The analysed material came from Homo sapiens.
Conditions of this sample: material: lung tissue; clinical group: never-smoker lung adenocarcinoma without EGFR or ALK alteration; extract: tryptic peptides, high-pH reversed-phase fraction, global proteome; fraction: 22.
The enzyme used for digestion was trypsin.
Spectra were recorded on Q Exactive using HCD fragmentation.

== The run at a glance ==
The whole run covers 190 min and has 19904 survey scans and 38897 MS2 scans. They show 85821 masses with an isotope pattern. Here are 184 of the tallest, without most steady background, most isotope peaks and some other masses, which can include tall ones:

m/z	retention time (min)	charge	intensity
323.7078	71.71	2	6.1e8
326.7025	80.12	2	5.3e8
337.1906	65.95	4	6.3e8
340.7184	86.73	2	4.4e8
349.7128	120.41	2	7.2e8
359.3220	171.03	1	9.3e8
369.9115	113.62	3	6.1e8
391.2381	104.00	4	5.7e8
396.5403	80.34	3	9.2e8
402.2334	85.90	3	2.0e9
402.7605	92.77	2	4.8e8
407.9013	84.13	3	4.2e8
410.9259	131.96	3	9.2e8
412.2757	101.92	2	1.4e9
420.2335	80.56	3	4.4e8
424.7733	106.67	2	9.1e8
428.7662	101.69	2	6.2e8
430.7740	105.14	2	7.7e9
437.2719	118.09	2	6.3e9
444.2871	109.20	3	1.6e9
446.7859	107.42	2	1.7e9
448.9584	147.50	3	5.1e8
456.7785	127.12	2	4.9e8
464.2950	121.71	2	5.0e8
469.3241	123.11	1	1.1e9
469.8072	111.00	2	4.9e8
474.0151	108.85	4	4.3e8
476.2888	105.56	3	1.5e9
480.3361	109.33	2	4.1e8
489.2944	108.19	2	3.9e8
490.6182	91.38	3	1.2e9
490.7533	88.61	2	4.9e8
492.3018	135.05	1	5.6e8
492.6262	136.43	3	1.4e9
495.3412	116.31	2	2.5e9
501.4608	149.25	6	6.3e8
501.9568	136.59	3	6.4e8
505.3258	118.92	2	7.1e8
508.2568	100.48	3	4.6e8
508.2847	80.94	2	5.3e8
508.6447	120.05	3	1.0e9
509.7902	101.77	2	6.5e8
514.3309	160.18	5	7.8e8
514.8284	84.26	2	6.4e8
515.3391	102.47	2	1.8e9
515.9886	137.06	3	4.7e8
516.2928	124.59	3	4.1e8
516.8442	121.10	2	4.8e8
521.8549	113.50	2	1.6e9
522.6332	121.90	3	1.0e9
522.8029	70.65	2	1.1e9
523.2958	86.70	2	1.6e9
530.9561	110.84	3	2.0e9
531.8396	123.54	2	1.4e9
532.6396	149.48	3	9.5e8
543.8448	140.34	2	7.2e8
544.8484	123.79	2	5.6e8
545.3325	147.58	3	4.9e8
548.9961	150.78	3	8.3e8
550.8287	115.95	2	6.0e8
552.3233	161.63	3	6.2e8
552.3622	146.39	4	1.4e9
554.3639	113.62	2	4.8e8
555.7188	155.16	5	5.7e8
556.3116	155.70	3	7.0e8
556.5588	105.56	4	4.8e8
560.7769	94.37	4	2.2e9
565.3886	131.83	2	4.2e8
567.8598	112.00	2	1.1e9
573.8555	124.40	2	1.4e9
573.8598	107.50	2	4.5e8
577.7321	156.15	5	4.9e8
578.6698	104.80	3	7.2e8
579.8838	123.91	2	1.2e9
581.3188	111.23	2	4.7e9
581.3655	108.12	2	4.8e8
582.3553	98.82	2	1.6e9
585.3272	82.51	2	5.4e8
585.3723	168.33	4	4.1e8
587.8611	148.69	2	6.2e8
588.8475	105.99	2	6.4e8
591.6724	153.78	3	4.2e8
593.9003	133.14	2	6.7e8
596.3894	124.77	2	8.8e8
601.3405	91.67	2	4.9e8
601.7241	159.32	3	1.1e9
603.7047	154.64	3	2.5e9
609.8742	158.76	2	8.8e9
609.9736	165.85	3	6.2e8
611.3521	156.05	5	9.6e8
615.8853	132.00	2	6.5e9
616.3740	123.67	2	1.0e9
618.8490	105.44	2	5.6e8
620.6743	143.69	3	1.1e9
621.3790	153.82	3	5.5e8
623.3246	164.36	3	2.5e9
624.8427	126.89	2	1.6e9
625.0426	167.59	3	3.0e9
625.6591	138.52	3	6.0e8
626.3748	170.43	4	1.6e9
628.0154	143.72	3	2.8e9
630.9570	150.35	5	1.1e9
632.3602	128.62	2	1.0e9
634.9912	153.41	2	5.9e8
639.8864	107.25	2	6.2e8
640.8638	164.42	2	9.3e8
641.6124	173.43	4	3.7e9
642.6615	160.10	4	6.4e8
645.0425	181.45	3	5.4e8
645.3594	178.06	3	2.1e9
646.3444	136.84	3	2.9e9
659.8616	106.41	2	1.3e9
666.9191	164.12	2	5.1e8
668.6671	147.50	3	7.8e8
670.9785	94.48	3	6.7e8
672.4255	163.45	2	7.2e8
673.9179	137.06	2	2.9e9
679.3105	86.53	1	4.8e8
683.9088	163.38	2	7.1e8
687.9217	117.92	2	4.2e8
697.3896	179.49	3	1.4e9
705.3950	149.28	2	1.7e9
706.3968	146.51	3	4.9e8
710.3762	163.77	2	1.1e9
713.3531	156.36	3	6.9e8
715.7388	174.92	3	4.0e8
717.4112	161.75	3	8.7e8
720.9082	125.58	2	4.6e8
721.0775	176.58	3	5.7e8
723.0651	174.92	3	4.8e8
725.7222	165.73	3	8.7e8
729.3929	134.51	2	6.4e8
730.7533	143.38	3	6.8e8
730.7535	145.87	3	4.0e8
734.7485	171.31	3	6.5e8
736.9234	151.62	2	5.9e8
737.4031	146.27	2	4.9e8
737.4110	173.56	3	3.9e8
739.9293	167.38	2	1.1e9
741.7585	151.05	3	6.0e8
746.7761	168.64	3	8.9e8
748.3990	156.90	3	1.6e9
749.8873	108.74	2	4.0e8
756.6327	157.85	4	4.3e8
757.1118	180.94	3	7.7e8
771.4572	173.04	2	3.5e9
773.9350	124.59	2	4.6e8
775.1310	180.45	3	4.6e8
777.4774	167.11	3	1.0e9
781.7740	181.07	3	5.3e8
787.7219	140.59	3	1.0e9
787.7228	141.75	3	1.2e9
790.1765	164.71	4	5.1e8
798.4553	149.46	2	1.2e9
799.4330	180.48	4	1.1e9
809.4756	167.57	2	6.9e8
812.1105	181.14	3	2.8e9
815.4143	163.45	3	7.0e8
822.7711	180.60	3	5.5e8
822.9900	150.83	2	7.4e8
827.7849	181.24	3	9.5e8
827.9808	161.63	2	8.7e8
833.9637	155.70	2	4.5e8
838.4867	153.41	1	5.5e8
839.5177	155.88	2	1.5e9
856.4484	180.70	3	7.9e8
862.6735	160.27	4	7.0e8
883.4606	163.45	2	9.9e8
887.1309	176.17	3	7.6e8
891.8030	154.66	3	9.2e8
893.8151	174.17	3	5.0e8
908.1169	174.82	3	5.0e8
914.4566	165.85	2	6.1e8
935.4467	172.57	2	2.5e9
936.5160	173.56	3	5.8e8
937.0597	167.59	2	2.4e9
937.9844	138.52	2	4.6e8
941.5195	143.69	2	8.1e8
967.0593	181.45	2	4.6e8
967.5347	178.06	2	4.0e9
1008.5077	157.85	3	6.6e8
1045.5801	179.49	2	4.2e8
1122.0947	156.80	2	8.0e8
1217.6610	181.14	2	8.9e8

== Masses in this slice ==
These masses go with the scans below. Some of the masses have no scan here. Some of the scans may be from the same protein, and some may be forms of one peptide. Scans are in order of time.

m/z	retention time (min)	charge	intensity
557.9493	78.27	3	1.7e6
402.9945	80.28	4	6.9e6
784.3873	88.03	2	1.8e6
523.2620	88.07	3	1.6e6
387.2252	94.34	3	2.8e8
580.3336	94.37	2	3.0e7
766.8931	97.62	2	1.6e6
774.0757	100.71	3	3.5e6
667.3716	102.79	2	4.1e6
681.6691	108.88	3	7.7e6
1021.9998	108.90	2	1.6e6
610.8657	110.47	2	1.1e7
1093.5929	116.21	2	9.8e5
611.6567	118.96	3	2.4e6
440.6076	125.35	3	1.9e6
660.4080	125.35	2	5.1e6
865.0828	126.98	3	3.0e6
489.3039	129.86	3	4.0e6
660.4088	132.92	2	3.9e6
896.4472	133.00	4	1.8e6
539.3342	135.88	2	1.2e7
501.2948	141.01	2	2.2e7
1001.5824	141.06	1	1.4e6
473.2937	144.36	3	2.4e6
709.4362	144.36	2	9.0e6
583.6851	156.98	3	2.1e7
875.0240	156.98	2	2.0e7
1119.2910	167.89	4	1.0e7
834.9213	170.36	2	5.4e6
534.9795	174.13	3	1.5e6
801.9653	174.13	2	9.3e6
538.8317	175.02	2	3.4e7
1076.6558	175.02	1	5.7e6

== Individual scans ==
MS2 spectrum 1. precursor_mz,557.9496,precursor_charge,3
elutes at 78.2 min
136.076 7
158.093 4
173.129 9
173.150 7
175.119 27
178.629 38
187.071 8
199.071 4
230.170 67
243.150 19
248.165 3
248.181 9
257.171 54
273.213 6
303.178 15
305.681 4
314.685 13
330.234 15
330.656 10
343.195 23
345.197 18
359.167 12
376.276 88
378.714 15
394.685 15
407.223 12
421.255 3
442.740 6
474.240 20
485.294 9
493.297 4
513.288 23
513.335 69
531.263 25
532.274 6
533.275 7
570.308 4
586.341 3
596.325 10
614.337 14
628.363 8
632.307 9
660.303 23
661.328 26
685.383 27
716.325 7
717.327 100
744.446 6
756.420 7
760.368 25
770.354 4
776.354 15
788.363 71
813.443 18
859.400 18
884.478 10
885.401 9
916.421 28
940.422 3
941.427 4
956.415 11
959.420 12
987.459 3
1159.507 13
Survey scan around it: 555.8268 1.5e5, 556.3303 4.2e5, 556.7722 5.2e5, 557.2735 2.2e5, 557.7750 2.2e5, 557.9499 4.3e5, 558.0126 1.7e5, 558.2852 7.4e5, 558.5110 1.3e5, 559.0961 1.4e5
Likeliest peptide: [TMT6plex]-DEGEGAAGAGDHK[TMT6plex] (99%)
Ions assigned: 376.276 = y1; 513.335 = y2; 257.171 = y2++; 628.363 = y3; 314.685 = y3++; 685.383 = y4; 343.195 = y4++; 756.420 = y5; 378.714 = y5++; 813.443 = y6; 407.223 = y6++; 884.478 = y7; 442.740 = y7++; 345.197 = b1; 474.240 = b2; 531.263 = b3; 660.303 = b4; 717.327 = b5; 788.363 = b6; 859.400 = b7; 916.421 = b8; 987.459 = b9; 1159.507 = b11; 305.681 = y3-H2O++; 770.354 = b6-H2O; 632.307 = a4; 760.368 = a6; 187.071 = internal EG; 230.170 = tag ion

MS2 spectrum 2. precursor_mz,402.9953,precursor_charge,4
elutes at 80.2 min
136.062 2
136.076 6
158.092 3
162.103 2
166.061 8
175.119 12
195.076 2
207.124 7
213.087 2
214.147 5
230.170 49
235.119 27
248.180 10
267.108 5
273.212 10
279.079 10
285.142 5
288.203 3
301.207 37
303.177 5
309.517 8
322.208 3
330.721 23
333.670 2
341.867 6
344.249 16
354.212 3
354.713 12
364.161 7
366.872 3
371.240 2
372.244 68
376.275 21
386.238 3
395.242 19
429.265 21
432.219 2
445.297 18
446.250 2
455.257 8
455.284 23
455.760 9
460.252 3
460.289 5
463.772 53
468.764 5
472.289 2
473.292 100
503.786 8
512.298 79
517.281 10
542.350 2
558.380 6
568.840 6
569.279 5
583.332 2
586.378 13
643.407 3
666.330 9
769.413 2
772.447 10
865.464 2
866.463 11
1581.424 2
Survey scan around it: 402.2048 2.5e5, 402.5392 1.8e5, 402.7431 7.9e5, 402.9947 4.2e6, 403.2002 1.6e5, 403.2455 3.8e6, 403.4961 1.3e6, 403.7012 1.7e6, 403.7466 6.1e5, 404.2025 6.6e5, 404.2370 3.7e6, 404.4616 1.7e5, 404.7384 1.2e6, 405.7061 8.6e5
Likeliest peptide: [TMT6plex]-AATLPHEQRK[TMT6plex] (99%)
Ions assigned: 376.275 = y1; 330.721 = y3++; 395.242 = y4++; 463.772 = y5++; 309.517 = y5+++; 512.298 = y6++; 341.867 = y6+++; 568.840 = y7++; 301.207 = b1; 372.244 = b2; 473.292 = b3; 586.378 = b4; 643.407 = y3-NH3; 322.208 = y3-NH3++; 772.447 = y4-NH3; 386.238 = y4-H2O++; 455.257 = y5-NH3++; 503.786 = y6-NH3++; 455.284 = b3-H2O; 273.212 = a1; 344.249 = a2; 445.297 = a3; 558.380 = a4; 207.124 = internal PH-CO; 235.119 = internal PH; 267.108 = internal HE; 364.161 = internal PHE; 230.170 = tag ion; 455.760 = y5-NH3++ isotope

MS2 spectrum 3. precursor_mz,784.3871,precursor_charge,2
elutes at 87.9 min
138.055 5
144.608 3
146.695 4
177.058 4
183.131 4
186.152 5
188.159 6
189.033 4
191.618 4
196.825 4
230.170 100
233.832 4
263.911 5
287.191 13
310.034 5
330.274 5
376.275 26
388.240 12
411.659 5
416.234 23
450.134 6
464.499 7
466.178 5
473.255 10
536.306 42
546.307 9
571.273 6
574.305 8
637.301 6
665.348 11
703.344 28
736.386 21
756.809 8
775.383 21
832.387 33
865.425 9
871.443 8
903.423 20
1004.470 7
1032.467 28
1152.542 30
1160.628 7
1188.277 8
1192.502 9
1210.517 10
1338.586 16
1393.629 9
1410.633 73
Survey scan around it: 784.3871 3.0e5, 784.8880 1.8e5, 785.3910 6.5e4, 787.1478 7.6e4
Likeliest peptide: [TMT6plex]-GEGTEEAEC[Carbamidomethyl]K[TMT6plex] (99%)
Ions assigned: 376.275 = y1; 536.306 = y2; 665.348 = y3; 736.386 = y4; 865.425 = y5; 1152.542 = y8; 287.191 = b1; 416.234 = b2; 473.255 = b3; 574.305 = b4; 703.344 = b5; 832.387 = b6; 903.423 = b7; 1032.467 = b8; 1192.502 = b9; 388.240 = a2; 546.307 = a4; 1004.470 = a8; 775.383 = prec-H2O++; 230.170 = tag ion

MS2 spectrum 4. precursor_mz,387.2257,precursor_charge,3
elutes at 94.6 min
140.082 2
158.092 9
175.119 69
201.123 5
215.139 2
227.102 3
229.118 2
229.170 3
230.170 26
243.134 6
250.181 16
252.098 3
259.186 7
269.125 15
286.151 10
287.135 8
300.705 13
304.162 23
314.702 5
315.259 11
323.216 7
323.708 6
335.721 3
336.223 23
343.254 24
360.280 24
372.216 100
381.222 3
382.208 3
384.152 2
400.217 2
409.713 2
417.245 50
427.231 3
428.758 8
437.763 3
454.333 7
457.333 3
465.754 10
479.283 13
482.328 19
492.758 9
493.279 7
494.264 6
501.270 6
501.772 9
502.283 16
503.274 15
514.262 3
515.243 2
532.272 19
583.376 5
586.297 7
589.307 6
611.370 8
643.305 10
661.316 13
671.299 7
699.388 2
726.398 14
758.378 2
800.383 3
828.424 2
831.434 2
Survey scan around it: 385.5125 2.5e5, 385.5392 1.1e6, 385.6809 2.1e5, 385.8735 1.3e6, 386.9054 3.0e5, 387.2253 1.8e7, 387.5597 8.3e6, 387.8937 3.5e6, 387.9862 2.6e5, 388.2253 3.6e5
Likeliest peptide: [TMT6plex]-LREDLER (99%)
Ions assigned: 175.119 = y1; 304.162 = y2; 417.245 = y3; 532.272 = y4; 661.316 = y5; 343.254 = b1; 250.181 = b2++; 314.702 = b3++; 372.216 = b4++; 428.758 = b5++; 493.279 = b6++; 158.092 = y1-NH3; 286.151 = y2-H2O; 287.135 = y2-NH3; 400.217 = y3-NH3; 514.262 = y4-H2O; 515.243 = y4-NH3; 643.305 = y5-H2O; 800.383 = y6-NH3; 482.328 = b2-NH3; 611.370 = b3-NH3; 726.398 = b4-NH3; 315.259 = a1; 381.222 = prec-H2O+++; 201.123 = internal DL-CO; 215.139 = internal LE-CO; 229.118 = internal DL; 243.134 = internal LE; 230.170 = tag ion

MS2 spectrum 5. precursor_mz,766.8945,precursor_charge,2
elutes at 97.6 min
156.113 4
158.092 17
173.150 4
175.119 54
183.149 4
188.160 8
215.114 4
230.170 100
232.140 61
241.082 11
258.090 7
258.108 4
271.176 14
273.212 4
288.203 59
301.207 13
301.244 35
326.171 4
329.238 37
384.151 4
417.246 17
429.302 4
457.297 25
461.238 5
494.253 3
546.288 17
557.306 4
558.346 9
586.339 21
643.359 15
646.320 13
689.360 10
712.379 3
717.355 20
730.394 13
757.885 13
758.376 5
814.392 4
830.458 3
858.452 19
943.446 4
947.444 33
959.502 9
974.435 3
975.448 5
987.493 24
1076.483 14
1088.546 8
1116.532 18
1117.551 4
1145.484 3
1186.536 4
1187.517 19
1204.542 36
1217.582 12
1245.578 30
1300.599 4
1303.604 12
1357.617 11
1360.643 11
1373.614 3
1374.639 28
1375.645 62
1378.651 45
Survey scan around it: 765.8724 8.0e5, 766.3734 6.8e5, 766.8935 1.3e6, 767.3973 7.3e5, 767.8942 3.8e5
Likeliest peptide: [TMT6plex]-VQEGSQEEELR (99%)
Ions assigned: 175.119 = y1; 288.203 = y2; 417.246 = y3; 546.288 = y4; 947.444 = y8; 1076.483 = y9; 1204.542 = y10; 329.238 = b1; 457.297 = b2; 586.339 = b3; 643.359 = b4; 730.394 = b5; 858.452 = b6; 987.493 = b7; 1116.532 = b8; 1245.578 = b9; 158.092 = y1-NH3; 271.176 = y2-NH3; 1186.536 = y10-H2O; 1187.517 = y10-NH3; 712.379 = b5-H2O; 301.244 = a1; 429.302 = a2; 558.346 = a3; 830.458 = a6; 959.502 = a7; 1088.546 = a8; 1217.582 = a9; 757.885 = prec-H2O++; 758.376 = prec-NH3++; 258.108 = internal QE; 230.170 = tag ion
Looks chimeric with: [TMT6plex]-AC[Carbamidomethyl]QGAPC[Carbamidomethyl]PIDGR [z=2] - 232.140 = y2; 461.238 = b2; 557.306 = y5; 646.320 = b4; 717.355 = b5; 814.392 = y7; 974.435 = b7

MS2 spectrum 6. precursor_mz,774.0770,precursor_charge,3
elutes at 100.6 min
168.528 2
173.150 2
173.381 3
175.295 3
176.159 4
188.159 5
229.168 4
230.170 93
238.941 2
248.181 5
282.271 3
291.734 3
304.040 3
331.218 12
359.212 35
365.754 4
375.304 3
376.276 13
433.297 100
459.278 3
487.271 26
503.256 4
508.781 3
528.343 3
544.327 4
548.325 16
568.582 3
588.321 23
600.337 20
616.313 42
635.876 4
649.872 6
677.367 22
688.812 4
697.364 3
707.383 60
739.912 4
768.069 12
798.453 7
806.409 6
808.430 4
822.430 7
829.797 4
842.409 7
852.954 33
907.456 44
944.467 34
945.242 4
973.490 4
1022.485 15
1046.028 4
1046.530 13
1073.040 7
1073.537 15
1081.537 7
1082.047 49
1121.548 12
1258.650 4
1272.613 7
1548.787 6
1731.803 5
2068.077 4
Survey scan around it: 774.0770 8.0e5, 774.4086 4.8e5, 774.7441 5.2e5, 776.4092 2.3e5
Likeliest peptide: [TMT6plex]-EQEPEK[TMT6plex]VDTEEDGK[TMT6plex] (99%)
Ions assigned: 376.276 = y1; 433.297 = y2; 548.325 = y3; 677.367 = y4; 806.409 = y5; 907.456 = y6; 1022.485 = y7; 1121.548 = y8; 739.912 = y9++; 852.954 = y11++; 359.212 = b1; 487.271 = b2; 616.313 = b3; 842.409 = b5; 600.337 = b6++; 649.872 = b7++; 707.383 = b8++; 822.430 = b10++; 944.467 = b12++; 331.218 = a1; 459.278 = a2; 588.321 = a3; 768.069 = prec-H2O+++; 798.453 = internal PEK[TMT6plex]VD; 230.170 = tag ion

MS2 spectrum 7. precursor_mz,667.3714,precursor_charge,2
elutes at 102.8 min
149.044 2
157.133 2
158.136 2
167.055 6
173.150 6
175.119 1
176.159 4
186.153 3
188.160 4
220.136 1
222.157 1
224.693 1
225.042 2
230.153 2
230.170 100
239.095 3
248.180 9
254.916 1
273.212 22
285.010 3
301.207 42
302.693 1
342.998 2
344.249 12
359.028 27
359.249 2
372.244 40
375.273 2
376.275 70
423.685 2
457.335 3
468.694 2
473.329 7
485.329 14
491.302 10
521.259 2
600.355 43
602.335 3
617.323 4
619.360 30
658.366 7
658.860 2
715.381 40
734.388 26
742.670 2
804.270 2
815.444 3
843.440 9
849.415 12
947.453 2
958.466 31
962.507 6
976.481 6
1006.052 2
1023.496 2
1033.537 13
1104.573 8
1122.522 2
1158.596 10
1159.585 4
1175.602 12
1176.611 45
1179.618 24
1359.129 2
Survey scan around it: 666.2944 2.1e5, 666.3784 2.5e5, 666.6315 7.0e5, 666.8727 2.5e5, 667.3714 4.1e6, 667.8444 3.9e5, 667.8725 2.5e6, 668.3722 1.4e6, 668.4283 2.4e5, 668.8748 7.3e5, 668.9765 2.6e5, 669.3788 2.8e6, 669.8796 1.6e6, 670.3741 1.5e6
Likeliest peptide: [TMT6plex]-AALDDQDK[TMT6plex] (99%)
Ions assigned: 376.275 = y1; 491.302 = y2; 619.360 = y3; 734.388 = y4; 849.415 = y5; 962.507 = y6; 1033.537 = y7; 301.207 = b1; 372.244 = b2; 485.329 = b3; 600.355 = b4; 715.381 = b5; 843.440 = b6; 958.466 = b7; 359.249 = y1-NH3; 602.335 = y3-NH3; 273.212 = a1; 344.249 = a2; 457.335 = a3; 815.444 = a6; 658.366 = prec-H2O++; 658.860 = prec-NH3++; 230.170 = tag ion

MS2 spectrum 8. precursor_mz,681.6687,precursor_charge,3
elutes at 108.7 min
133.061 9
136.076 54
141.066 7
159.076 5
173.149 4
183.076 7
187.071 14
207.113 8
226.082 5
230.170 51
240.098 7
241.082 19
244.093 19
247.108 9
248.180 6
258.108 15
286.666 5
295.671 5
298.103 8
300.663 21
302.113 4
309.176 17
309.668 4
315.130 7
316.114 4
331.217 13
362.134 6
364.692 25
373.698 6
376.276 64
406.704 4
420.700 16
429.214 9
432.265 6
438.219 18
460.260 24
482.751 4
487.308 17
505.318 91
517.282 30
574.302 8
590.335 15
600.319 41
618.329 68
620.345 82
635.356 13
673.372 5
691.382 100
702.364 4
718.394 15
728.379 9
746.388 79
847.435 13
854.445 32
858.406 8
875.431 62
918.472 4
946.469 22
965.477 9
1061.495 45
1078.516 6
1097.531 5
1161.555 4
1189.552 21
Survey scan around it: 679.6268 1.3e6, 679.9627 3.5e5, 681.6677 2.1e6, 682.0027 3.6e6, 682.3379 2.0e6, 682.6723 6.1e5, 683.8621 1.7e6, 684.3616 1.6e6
Likeliest peptide: [TMT6plex]-TEGTQEADQYADEK[TMT6plex] (99%)
Ions assigned: 376.276 = y1; 505.318 = y2; 620.345 = y3; 691.382 = y4; 854.445 = y5; 1097.531 = y7; 331.217 = b1; 460.260 = b2; 517.282 = b3; 618.329 = b4; 746.388 = b5; 875.431 = b6; 946.469 = b7; 1061.495 = b8; 1189.552 = b9; 487.308 = y2-H2O; 673.372 = y4-H2O; 965.477 = y6-NH3; 482.751 = y6-H2O++; 600.319 = b4-H2O; 728.379 = b5-H2O; 858.406 = b6-NH3; 432.265 = a2; 590.335 = a4; 718.394 = a5; 847.435 = a6; 918.472 = a7; 1161.555 = a9; 141.066 = internal GT-H2O; 159.076 = internal GT; 187.071 = internal EG; 240.098 = internal QE-H2O; 244.093 = internal DQ; 258.108 = internal QE; 298.103 = internal EAD-H2O; 315.130 = internal ADQ; 316.114 = internal EAD; 136.076 = imm Y; 230.170 = tag ion

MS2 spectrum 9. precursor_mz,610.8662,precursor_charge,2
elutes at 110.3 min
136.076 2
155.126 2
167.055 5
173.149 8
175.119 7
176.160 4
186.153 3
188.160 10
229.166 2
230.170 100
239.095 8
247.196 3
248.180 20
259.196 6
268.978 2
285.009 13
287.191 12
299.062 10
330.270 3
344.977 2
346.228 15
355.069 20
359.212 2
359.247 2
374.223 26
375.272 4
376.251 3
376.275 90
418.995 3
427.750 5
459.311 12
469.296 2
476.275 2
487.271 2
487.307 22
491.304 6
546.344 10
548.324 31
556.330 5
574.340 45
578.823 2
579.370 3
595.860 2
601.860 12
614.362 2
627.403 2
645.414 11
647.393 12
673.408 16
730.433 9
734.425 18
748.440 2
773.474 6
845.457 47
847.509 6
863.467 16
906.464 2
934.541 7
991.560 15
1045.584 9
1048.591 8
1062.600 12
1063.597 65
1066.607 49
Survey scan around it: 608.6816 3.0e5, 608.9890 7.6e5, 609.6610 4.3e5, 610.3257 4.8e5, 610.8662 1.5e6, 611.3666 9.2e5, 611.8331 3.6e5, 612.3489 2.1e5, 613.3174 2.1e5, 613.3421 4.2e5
Likeliest peptide: [TMT6plex]-GSLSVGDK[TMT6plex] (99%)
Ions assigned: 376.275 = y1; 491.304 = y2; 548.324 = y3; 647.393 = y4; 734.425 = y5; 847.509 = y6; 934.541 = y7; 287.191 = b1; 374.223 = b2; 487.307 = b3; 574.340 = b4; 673.408 = b5; 730.433 = b6; 845.457 = b7; 359.247 = y1-NH3; 469.296 = b3-H2O; 556.330 = b4-H2O; 259.196 = a1; 346.228 = a2; 459.311 = a3; 546.344 = a4; 645.414 = a5; 601.860 = prec-H2O++; 230.170 = tag ion

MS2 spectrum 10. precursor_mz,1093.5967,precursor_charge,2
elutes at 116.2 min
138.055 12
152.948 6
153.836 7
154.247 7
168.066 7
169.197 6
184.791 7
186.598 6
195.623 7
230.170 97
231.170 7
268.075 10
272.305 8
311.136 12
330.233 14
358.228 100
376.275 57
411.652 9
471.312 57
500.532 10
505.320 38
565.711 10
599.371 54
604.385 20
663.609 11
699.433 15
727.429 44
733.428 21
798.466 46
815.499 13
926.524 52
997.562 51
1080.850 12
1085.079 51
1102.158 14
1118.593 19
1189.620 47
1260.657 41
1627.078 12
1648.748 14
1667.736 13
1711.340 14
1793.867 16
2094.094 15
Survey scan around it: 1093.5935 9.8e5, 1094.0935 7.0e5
Likeliest peptide: [TMT6plex]-QLQQAQAAGAEQEVEK[TMT6plex] (99%)
Ions assigned: 376.275 = y1; 505.320 = y2; 604.385 = y3; 733.428 = y4; 1118.593 = y8; 1189.620 = y9; 1260.657 = y10; 358.228 = b1; 471.312 = b2; 599.371 = b3; 727.429 = b4; 798.466 = b5; 926.524 = b6; 997.562 = b7; 330.233 = a1; 699.433 = a4; 1085.079 = prec-NH3++; 230.170 = tag ion

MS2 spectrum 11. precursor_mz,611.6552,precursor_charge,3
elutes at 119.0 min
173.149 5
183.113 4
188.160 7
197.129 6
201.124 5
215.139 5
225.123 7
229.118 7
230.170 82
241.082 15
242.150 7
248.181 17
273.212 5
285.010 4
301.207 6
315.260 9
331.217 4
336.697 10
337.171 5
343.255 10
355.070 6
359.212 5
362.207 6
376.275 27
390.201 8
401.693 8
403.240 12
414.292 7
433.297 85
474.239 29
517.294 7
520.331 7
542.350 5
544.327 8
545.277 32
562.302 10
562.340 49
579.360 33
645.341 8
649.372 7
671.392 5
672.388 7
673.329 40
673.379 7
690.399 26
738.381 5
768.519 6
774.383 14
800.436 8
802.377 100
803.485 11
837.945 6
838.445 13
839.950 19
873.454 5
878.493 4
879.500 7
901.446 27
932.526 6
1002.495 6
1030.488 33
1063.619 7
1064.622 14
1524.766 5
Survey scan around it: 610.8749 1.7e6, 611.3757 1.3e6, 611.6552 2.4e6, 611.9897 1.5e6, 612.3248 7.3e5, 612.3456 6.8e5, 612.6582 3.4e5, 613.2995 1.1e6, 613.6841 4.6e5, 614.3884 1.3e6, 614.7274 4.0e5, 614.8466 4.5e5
Likeliest peptide: [TMT6plex]-EDAQEVELQEGK[TMT6plex] (90%)
Ions assigned: 376.275 = y1; 433.297 = y2; 562.340 = y3; 690.399 = y4; 803.485 = y5; 932.526 = y6; 359.212 = b1; 474.239 = b2; 545.277 = b3; 673.329 = b4; 802.377 = b5; 901.446 = b6; 1030.488 = b7; 544.327 = y3-H2O; 672.388 = y4-H2O; 336.697 = y4-H2O++; 331.217 = a1; 645.341 = a4; 774.383 = a5; 873.454 = a6; 1002.495 = a7; 201.124 = internal EV-CO; 229.118 = internal EV; 242.150 = internal LQ; 230.170 = tag ion

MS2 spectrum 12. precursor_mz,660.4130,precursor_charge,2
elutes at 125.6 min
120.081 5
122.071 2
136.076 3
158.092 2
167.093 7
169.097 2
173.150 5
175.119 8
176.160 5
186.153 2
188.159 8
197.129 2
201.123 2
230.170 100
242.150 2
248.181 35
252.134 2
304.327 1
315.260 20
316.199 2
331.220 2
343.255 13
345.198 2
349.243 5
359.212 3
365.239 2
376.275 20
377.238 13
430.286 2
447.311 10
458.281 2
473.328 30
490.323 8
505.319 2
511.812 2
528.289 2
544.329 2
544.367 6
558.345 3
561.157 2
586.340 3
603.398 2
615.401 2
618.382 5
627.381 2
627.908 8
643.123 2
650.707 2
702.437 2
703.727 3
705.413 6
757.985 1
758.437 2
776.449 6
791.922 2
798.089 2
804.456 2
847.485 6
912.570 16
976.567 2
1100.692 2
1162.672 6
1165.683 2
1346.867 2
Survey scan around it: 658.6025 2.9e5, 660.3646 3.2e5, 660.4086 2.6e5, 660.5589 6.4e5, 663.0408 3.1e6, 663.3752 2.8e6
Likeliest peptide: [TMT6plex]-FIQSAAPK[TMT6plex] (90%)
Ions assigned: 376.275 = y1; 473.328 = y2; 544.367 = y3; 615.401 = y4; 702.437 = y5; 377.238 = b1; 490.323 = b2; 618.382 = b3; 705.413 = b4; 776.449 = b5; 847.485 = b6; 758.437 = b5-H2O; 349.243 = a1; 120.081 = imm F; 230.170 = tag ion

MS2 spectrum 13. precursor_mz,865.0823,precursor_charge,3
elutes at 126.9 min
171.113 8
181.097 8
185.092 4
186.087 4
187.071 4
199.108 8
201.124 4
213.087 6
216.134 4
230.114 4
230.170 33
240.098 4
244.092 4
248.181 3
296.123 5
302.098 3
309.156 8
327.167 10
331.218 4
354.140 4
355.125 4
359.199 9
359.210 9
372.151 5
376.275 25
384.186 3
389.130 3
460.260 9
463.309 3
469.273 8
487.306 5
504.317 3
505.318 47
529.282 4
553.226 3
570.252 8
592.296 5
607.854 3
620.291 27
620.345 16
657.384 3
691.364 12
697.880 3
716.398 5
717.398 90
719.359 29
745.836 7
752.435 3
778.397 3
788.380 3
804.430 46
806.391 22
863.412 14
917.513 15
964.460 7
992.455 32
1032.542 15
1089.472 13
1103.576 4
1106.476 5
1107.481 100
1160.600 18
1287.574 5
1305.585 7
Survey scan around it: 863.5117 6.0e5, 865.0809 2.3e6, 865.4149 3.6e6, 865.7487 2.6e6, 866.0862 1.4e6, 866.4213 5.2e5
Likeliest peptide: [TMT6plex]-ETC[Carbamidomethyl]VSGEDPTQGADLSPDEK[TMT6plex] (99%)
Ions assigned: 376.275 = y1; 505.318 = y2; 620.345 = y3; 717.398 = y4; 359.199 = y4++; 804.430 = y5; 917.513 = y6; 1032.542 = y7; 1103.576 = y8; 1160.600 = y9; 359.210 = b1; 460.260 = b2; 620.291 = b3; 719.359 = b4; 806.391 = b5; 863.412 = b6; 992.455 = b7; 1107.481 = b8; 1305.585 = b10; 487.306 = y2-H2O; 788.380 = b5-H2O; 1089.472 = b8-H2O; 1287.574 = b10-H2O; 331.218 = a1; 592.296 = a3; 691.364 = a4; 778.397 = a5; 964.460 = a7; 171.113 = internal PT-CO; 181.097 = internal PT-H2O; 185.092 = internal SP; 186.087 = internal QG; 187.071 = internal GE; 199.108 = internal PT; 201.124 = internal LS; 213.087 = internal DP; 230.114 = internal TQ; 244.092 = internal GAD; 302.098 = internal GED; 309.156 = internal PTQ-H2O; 327.167 = internal PTQ; 372.151 = internal QGAD; 384.186 = internal PTQG; 389.130 = internal SGED; 570.252 = internal PTQGAD; 230.170 = tag ion

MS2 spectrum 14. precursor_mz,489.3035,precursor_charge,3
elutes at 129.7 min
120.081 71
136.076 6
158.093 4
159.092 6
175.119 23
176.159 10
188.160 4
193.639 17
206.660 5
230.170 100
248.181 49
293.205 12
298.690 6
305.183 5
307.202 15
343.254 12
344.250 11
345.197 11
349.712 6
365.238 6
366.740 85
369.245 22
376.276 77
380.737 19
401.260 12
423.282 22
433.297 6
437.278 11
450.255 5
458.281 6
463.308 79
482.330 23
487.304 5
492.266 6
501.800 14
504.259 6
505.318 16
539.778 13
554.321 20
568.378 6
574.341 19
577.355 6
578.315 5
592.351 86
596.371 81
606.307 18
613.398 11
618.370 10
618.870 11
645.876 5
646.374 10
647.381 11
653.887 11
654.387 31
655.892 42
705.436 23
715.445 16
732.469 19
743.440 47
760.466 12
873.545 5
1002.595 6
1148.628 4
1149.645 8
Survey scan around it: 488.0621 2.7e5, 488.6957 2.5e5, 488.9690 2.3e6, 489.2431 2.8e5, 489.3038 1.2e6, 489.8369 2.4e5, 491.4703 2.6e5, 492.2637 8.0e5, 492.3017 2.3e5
Likeliest peptide: [TMT6plex]-RLNFLESK[TMT6plex] with an M+1 precursor (99%)
Ions assigned: 376.276 = y1; 463.308 = y2; 592.351 = y3; 705.436 = y4; 193.639 = b1++; 613.398 = b3; 307.202 = b3++; 760.466 = b4; 380.737 = b4++; 873.545 = b5; 437.278 = b5++; 1002.595 = b6; 501.800 = b6++; 574.341 = y3-H2O; 482.330 = b2-NH3; 596.371 = b3-NH3; 298.690 = b3-NH3++; 743.440 = b4-NH3; 732.469 = a4; 120.081 = imm F; 230.170 = tag ion

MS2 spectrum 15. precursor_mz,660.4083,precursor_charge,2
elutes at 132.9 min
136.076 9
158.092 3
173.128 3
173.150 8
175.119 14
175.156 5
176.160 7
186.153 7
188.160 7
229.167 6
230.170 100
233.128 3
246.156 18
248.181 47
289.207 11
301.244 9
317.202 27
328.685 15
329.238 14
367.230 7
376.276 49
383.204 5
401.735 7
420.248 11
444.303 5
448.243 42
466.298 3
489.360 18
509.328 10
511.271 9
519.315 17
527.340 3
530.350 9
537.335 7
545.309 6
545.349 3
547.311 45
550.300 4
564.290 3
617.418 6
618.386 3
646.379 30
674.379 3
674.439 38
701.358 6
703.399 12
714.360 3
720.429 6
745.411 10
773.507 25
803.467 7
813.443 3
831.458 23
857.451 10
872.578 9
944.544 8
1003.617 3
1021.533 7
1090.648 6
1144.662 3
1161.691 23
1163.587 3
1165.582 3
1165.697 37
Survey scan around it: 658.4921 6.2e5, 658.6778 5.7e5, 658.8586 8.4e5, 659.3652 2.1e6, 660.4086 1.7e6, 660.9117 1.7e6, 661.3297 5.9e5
Likeliest peptide: [TMT6plex]-SMVVGQLK[TMT6plex] (99%)
Ions assigned: 376.276 = y1; 489.360 = y2; 617.418 = y3; 674.439 = y4; 773.507 = y5; 872.578 = y6; 1003.617 = y7; 317.202 = b1; 448.243 = b2; 547.311 = b3; 646.379 = b4; 703.399 = b5; 831.458 = b6; 944.544 = b7; 813.443 = b6-H2O; 289.207 = a1; 420.248 = a2; 519.315 = a3; 618.386 = a4; 803.467 = a6; 230.170 = tag ion

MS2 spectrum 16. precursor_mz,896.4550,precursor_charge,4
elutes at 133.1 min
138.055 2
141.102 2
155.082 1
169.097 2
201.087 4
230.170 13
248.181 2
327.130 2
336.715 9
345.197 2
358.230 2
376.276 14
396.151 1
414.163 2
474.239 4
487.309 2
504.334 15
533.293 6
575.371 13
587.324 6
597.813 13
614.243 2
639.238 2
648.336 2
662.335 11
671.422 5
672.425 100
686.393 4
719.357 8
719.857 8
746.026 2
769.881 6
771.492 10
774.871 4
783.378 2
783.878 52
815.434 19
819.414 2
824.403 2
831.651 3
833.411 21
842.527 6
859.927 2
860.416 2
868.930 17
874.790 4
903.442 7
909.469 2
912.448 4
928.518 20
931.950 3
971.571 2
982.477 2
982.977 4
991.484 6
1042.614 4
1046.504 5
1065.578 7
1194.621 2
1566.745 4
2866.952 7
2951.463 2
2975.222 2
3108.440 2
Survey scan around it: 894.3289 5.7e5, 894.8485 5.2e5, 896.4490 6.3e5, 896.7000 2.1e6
Likeliest peptide: [TMT6plex]-DEIVEIHEENEVASGTQSGGTEAEAVPAQK[TMT6plex] (99%)
Ions assigned: 376.276 = y1; 504.334 = y2; 575.371 = y3; 672.425 = y4; 336.715 = y4++; 771.492 = y5; 842.527 = y6; 971.571 = y7; 1042.614 = y8; 345.197 = b1; 474.239 = b2; 587.324 = b3; 686.393 = b4; 815.434 = b5; 928.518 = b6; 1065.578 = b7; 533.293 = b7++; 1194.621 = b8; 597.813 = b8++; 662.335 = b9++; 719.357 = b10++; 1566.745 = b11; 783.878 = b11++; 833.411 = b12++; 868.930 = b13++; 912.448 = b14++; 991.484 = b16++; 487.309 = y2-NH3; 774.871 = b11-H2O++; 824.403 = b12-H2O++; 859.927 = b13-H2O++; 860.416 = b13-NH3++; 903.442 = b14-H2O++; 931.950 = b15-H2O++; 982.477 = b16-H2O++; 982.977 = b16-NH3++; 1046.504 = b17-H2O++; 141.102 = internal PA-CO; 169.097 = internal PA; 201.087 = internal EA; 396.151 = internal HEE; 230.170 = tag ion; 719.857 = b10++ isotope

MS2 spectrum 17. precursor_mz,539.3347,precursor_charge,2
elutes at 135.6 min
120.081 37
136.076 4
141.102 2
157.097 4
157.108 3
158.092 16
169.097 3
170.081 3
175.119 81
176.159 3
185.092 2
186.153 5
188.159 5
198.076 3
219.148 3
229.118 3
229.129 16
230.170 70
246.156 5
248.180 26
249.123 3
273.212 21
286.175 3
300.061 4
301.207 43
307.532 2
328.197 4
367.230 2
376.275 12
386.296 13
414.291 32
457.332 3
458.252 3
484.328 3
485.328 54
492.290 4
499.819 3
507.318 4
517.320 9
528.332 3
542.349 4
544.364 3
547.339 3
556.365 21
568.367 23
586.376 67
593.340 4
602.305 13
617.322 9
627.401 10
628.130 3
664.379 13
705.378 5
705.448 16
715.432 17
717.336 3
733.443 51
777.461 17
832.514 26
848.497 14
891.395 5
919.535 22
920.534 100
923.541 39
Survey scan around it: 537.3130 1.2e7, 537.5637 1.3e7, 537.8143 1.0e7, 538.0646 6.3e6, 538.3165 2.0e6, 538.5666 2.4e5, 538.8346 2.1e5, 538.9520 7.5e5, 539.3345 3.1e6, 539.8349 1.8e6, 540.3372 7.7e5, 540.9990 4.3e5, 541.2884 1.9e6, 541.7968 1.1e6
Likeliest peptide: [TMT6plex]-ALATFVAR (99%)
Ions assigned: 175.119 = y1; 246.156 = y2; 492.290 = y4; 593.340 = y5; 664.379 = y6; 777.461 = y7; 301.207 = b1; 414.291 = b2; 485.328 = b3; 586.376 = b4; 733.443 = b5; 832.514 = b6; 157.108 = y1-H2O; 158.092 = y1-NH3; 229.129 = y2-NH3; 328.197 = y3-NH3; 568.367 = b4-H2O; 715.432 = b5-H2O; 273.212 = a1; 386.296 = a2; 457.332 = a3; 705.448 = a5; 249.123 = internal TF; 286.175 = internal LAT; 120.081 = imm F; 230.170 = tag ion

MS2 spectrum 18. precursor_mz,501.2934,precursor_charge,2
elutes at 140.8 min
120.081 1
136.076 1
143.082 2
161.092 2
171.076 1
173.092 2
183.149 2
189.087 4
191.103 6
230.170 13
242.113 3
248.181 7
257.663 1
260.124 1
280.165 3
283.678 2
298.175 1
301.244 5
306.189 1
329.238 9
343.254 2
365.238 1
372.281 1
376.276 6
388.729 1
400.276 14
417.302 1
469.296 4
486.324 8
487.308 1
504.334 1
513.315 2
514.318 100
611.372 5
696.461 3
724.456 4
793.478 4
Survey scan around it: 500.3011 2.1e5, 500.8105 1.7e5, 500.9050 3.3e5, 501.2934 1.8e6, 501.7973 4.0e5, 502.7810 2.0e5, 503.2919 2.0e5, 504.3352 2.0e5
Likeliest peptide: [TMT6plex]-VANPLSTA (99%)
Ions assigned: 191.103 = y2; 329.238 = b1; 400.276 = b2; 514.318 = b3; 611.372 = b4; 724.456 = b5; 173.092 = y2-H2O; 260.124 = y3-H2O; 793.478 = b6-H2O; 301.244 = a1; 372.281 = a2; 486.324 = a3; 696.461 = a5; 161.092 = internal ST-CO; 171.076 = internal ST-H2O; 189.087 = internal ST; 280.165 = internal PLS-H2O; 298.175 = internal PLS; 230.170 = tag ion

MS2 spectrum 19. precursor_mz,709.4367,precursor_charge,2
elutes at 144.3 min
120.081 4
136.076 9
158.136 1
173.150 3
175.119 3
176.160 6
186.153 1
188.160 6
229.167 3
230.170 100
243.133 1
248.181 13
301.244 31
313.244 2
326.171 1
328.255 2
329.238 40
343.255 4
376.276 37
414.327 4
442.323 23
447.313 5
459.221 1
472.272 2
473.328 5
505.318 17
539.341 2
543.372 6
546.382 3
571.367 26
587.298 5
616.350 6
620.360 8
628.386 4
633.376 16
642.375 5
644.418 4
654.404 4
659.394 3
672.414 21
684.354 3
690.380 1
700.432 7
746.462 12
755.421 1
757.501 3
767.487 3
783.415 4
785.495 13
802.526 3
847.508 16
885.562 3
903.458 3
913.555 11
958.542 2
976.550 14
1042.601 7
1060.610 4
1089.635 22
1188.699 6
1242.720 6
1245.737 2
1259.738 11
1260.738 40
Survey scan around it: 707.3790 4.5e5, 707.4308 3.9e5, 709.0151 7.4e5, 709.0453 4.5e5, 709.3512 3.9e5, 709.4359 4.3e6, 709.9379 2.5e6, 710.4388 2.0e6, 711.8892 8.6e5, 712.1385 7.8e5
Likeliest peptide: [TMT6plex]-VLETLQEK[TMT6plex] (99%)
Ions assigned: 376.276 = y1; 505.318 = y2; 633.376 = y3; 746.462 = y4; 847.508 = y5; 976.550 = y6; 1089.635 = y7; 329.238 = b1; 442.323 = b2; 571.367 = b3; 672.414 = b4; 785.495 = b5; 913.555 = b6; 1042.601 = b7; 616.350 = y3-NH3; 958.542 = y6-H2O; 654.404 = b4-H2O; 767.487 = b5-H2O; 301.244 = a1; 414.327 = a2; 543.372 = a3; 644.418 = a4; 757.501 = a5; 885.562 = a6; 700.432 = prec-H2O++; 243.133 = internal LE; 230.170 = tag ion

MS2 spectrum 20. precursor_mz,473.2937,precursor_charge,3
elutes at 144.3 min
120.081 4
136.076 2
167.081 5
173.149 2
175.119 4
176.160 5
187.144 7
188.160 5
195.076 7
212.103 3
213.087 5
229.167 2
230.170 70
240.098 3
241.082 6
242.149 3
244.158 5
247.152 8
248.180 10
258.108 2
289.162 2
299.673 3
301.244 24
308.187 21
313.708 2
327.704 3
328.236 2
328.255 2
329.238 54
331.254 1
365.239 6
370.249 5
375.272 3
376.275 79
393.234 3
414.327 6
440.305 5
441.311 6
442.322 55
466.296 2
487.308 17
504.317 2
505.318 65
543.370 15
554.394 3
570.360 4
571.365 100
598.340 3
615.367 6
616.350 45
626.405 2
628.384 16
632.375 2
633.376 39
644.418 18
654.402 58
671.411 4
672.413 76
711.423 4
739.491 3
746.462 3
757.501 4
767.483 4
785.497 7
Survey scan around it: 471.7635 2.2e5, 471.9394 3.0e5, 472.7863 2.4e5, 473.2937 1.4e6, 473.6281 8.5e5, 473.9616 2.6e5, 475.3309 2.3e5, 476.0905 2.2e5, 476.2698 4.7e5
The same neutral mass as scan 19, at another charge and at about the same time. Shared peaks include that scan's b2, b3, b4, b5, y1, y2, y3 and y4.
Likeliest peptide: [TMT6plex]-VLETLQEK[TMT6plex] (99%)
Ions assigned: 376.275 = y1; 505.318 = y2; 633.376 = y3; 746.462 = y4; 329.238 = b1; 442.322 = b2; 571.365 = b3; 672.413 = b4; 785.497 = b5; 487.308 = y2-H2O; 244.158 = y2-H2O++; 615.367 = y3-H2O; 616.350 = y3-NH3; 308.187 = y3-H2O++; 654.402 = b4-H2O; 767.483 = b5-H2O; 301.244 = a1; 414.327 = a2; 543.370 = a3; 644.418 = a4; 757.501 = a5; 240.098 = internal QE-H2O; 242.149 = internal LQ; 258.108 = internal QE; 230.170 = tag ion

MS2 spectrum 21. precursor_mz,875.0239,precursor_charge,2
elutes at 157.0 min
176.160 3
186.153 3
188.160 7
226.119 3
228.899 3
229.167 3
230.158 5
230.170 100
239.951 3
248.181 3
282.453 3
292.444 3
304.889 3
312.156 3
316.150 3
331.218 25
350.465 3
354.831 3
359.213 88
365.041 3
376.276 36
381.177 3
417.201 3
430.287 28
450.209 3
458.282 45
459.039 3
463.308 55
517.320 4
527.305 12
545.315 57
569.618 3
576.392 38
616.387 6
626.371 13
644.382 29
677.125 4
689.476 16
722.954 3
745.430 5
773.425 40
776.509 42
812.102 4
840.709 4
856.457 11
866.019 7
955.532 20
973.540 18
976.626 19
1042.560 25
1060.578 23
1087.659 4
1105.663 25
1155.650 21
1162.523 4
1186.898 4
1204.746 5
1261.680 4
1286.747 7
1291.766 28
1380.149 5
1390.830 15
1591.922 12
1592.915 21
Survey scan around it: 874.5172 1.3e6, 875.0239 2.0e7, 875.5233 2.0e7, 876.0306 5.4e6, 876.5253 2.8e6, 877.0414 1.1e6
Likeliest peptide: [TMT6plex]-EVSVETVSILSK[TMT6plex] (99%)
Ions assigned: 376.276 = y1; 463.308 = y2; 576.392 = y3; 689.476 = y4; 776.509 = y5; 976.626 = y7; 1105.663 = y8; 1204.746 = y9; 1291.766 = y10; 1390.830 = y11; 359.213 = b1; 458.282 = b2; 545.315 = b3; 644.382 = b4; 773.425 = b5; 973.540 = b7; 1060.578 = b8; 1286.747 = b10; 1087.659 = y8-H2O; 527.305 = b3-H2O; 626.371 = b4-H2O; 856.457 = b6-H2O; 955.532 = b7-H2O; 1042.560 = b8-H2O; 1155.650 = b9-H2O; 331.218 = a1; 430.287 = a2; 517.320 = a3; 616.387 = a4; 745.430 = a5; 866.019 = prec-H2O++; 316.150 = internal SVE; 417.201 = internal SVET; 230.170 = tag ion

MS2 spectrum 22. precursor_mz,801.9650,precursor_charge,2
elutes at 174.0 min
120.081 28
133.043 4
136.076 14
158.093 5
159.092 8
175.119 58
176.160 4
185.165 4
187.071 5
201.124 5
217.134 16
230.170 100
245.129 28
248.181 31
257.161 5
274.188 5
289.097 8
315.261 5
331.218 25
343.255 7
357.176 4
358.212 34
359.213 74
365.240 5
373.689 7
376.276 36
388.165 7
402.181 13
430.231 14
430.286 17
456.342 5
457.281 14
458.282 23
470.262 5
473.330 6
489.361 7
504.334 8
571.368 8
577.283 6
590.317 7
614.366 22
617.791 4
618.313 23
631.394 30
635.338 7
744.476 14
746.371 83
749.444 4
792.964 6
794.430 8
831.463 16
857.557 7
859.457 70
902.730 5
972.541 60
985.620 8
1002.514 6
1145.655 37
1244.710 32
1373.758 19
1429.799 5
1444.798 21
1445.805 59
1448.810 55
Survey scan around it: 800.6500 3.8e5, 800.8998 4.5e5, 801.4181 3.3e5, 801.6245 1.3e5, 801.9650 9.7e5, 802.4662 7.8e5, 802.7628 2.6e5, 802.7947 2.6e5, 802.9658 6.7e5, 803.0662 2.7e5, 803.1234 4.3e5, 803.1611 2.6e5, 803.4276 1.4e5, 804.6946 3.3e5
Likeliest peptide: [TMT6plex]-EVC[Carbamidomethyl]QLLPFLVR (99%)
Ions assigned: 175.119 = y1; 274.188 = y2; 631.394 = y5; 744.476 = y6; 857.557 = y7; 985.620 = y8; 1145.655 = y9; 1244.710 = y10; 359.213 = b1; 458.282 = b2; 618.313 = b3; 746.371 = b4; 859.457 = b5; 972.541 = b6; 158.093 = y1-NH3; 257.161 = y2-NH3; 614.366 = y5-NH3; 331.218 = a1; 430.286 = a2; 590.317 = a3; 831.463 = a5; 792.964 = prec-H2O++; 217.134 = internal PF-CO; 245.129 = internal PF; 289.097 = internal C[Carbamidomethyl]Q; 358.212 = internal LPF; 388.165 = internal VC[Carbamidomethyl]Q; 402.181 = internal C[Carbamidomethyl]QL; 457.281 = internal PFLV; 120.081 = imm F; 133.043 = imm C(cam); 230.170 = tag ion

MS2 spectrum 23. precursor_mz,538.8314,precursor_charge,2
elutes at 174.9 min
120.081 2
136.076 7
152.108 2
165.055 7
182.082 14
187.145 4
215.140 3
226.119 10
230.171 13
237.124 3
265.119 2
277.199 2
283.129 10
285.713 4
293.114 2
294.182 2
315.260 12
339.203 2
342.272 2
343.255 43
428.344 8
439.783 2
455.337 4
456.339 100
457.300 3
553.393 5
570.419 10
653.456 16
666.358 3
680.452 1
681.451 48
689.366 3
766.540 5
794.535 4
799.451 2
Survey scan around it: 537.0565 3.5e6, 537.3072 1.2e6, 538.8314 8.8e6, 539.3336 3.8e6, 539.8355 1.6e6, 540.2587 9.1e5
Likeliest peptide: [TMT6plex]-LLPQLTY (95%)
Ions assigned: 182.082 = y1; 283.129 = y2; 343.255 = b1; 456.339 = b2; 553.393 = b3; 681.451 = b4; 794.535 = b5; 265.119 = y2-H2O; 315.260 = a1; 428.344 = a2; 653.456 = a4; 766.540 = a5; 187.145 = internal LT-CO; 215.140 = internal LT; 226.119 = internal PQ; 339.203 = internal LPQ; 136.076 = imm Y; 230.171 = tag ion

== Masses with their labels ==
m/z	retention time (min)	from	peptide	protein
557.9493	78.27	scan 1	[TMT6plex]-DEGEGAAGAGDHK[TMT6plex]	AKAP12
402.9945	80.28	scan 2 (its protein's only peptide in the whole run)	[TMT6plex]-AATLPHEQRK[TMT6plex]	AAGAB (rests on one peptide)
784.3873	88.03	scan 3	[TMT6plex]-GEGTEEAEC[Carbamidomethyl]K[TMT6plex]	AKAP12
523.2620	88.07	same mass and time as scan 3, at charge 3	[TMT6plex]-GEGTEEAEC[Carbamidomethyl]K[TMT6plex]	AKAP12
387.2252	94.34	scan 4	[TMT6plex]-LREDLER	FYCO1 (or a close relative)
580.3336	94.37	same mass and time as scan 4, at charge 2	[TMT6plex]-LREDLER	FYCO1 (or a close relative)
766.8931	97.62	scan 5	[TMT6plex]-VQEGSQEEELR	FYCO1
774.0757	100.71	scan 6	[TMT6plex]-EQEPEK[TMT6plex]VDTEEDGK[TMT6plex]	AKAP12
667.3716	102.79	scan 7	[TMT6plex]-AALDDQDK[TMT6plex]	FYCO1
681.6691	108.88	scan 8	[TMT6plex]-TEGTQEADQYADEK[TMT6plex]	AKAP12
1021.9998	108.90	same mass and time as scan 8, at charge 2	[TMT6plex]-TEGTQEADQYADEK[TMT6plex]	AKAP12
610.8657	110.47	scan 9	[TMT6plex]-GSLSVGDK[TMT6plex]	PTGIS
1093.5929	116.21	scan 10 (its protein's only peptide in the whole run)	[TMT6plex]-QLQQAQAAGAEQEVEK[TMT6plex]	FEN1 (rests on one peptide)
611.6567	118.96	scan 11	[TMT6plex]-EDAQEVELQEGK[TMT6plex]	AKAP12
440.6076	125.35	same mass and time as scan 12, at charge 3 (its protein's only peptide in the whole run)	[TMT6plex]-FIQSAAPK[TMT6plex]	FAM3B (rests on one peptide)
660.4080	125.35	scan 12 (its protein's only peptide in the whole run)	[TMT6plex]-FIQSAAPK[TMT6plex]	FAM3B (rests on one peptide)
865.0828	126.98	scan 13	[TMT6plex]-ETC[Carbamidomethyl]VSGEDPTQGADLSPDEK[TMT6plex]	AKAP12
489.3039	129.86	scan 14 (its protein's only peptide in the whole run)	[TMT6plex]-RLNFLESK[TMT6plex] with an M+1 precursor	AMPD3 (rests on one peptide)
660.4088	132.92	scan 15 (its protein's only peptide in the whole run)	[TMT6plex]-SMVVGQLK[TMT6plex]	NUTF2 (rests on one peptide)
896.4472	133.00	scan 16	[TMT6plex]-DEIVEIHEENEVASGTQSGGTEAEAVPAQK[TMT6plex]	AKAP12
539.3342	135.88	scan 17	[TMT6plex]-ALATFVAR	ACOT11
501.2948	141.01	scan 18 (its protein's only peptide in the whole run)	[TMT6plex]-VANPLSTA	AGT (rests on one peptide)
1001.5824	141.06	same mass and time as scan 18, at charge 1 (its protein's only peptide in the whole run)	[TMT6plex]-VANPLSTA	AGT (rests on one peptide)
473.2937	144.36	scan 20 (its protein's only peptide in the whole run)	[TMT6plex]-VLETLQEK[TMT6plex]	GCLC (rests on one peptide)
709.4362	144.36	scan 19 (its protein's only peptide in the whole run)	[TMT6plex]-VLETLQEK[TMT6plex]	GCLC (rests on one peptide)
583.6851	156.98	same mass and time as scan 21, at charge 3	[TMT6plex]-EVSVETVSILSK[TMT6plex]	AKAP12
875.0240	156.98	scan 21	[TMT6plex]-EVSVETVSILSK[TMT6plex]	AKAP12
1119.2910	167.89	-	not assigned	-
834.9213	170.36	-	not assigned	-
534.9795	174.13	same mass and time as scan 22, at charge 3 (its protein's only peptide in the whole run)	[TMT6plex]-EVC[Carbamidomethyl]QLLPFLVR	NCDN (rests on one peptide)
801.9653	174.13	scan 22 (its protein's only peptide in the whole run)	[TMT6plex]-EVC[Carbamidomethyl]QLLPFLVR	NCDN (rests on one peptide)
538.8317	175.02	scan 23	[TMT6plex]-LLPQLTY	ANP32A (or a close relative)
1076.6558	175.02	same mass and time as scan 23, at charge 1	[TMT6plex]-LLPQLTY	ANP32A (or a close relative)

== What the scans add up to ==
- Scans 1, 3, 6, 8, 11, 13, 16 and 21: 8 peptides of A-kinase anchor protein 12 (AKAP12, Q02952). These scans cover residues 204-216, 329-342, 468-487, 1189-1218, 1249-1274, 1306-1315 and 1739-1750 of its 1782 residues.
- Scans 4, 5 and 7: 3 peptides of FYVE and coiled-coil domain-containing protein 1 (FYCO1, Q9BQS8). These scans cover residues 605-615, 801-808 and 1084-1090 of its 1478 residues. 1 of the peptides could also come from a close relative.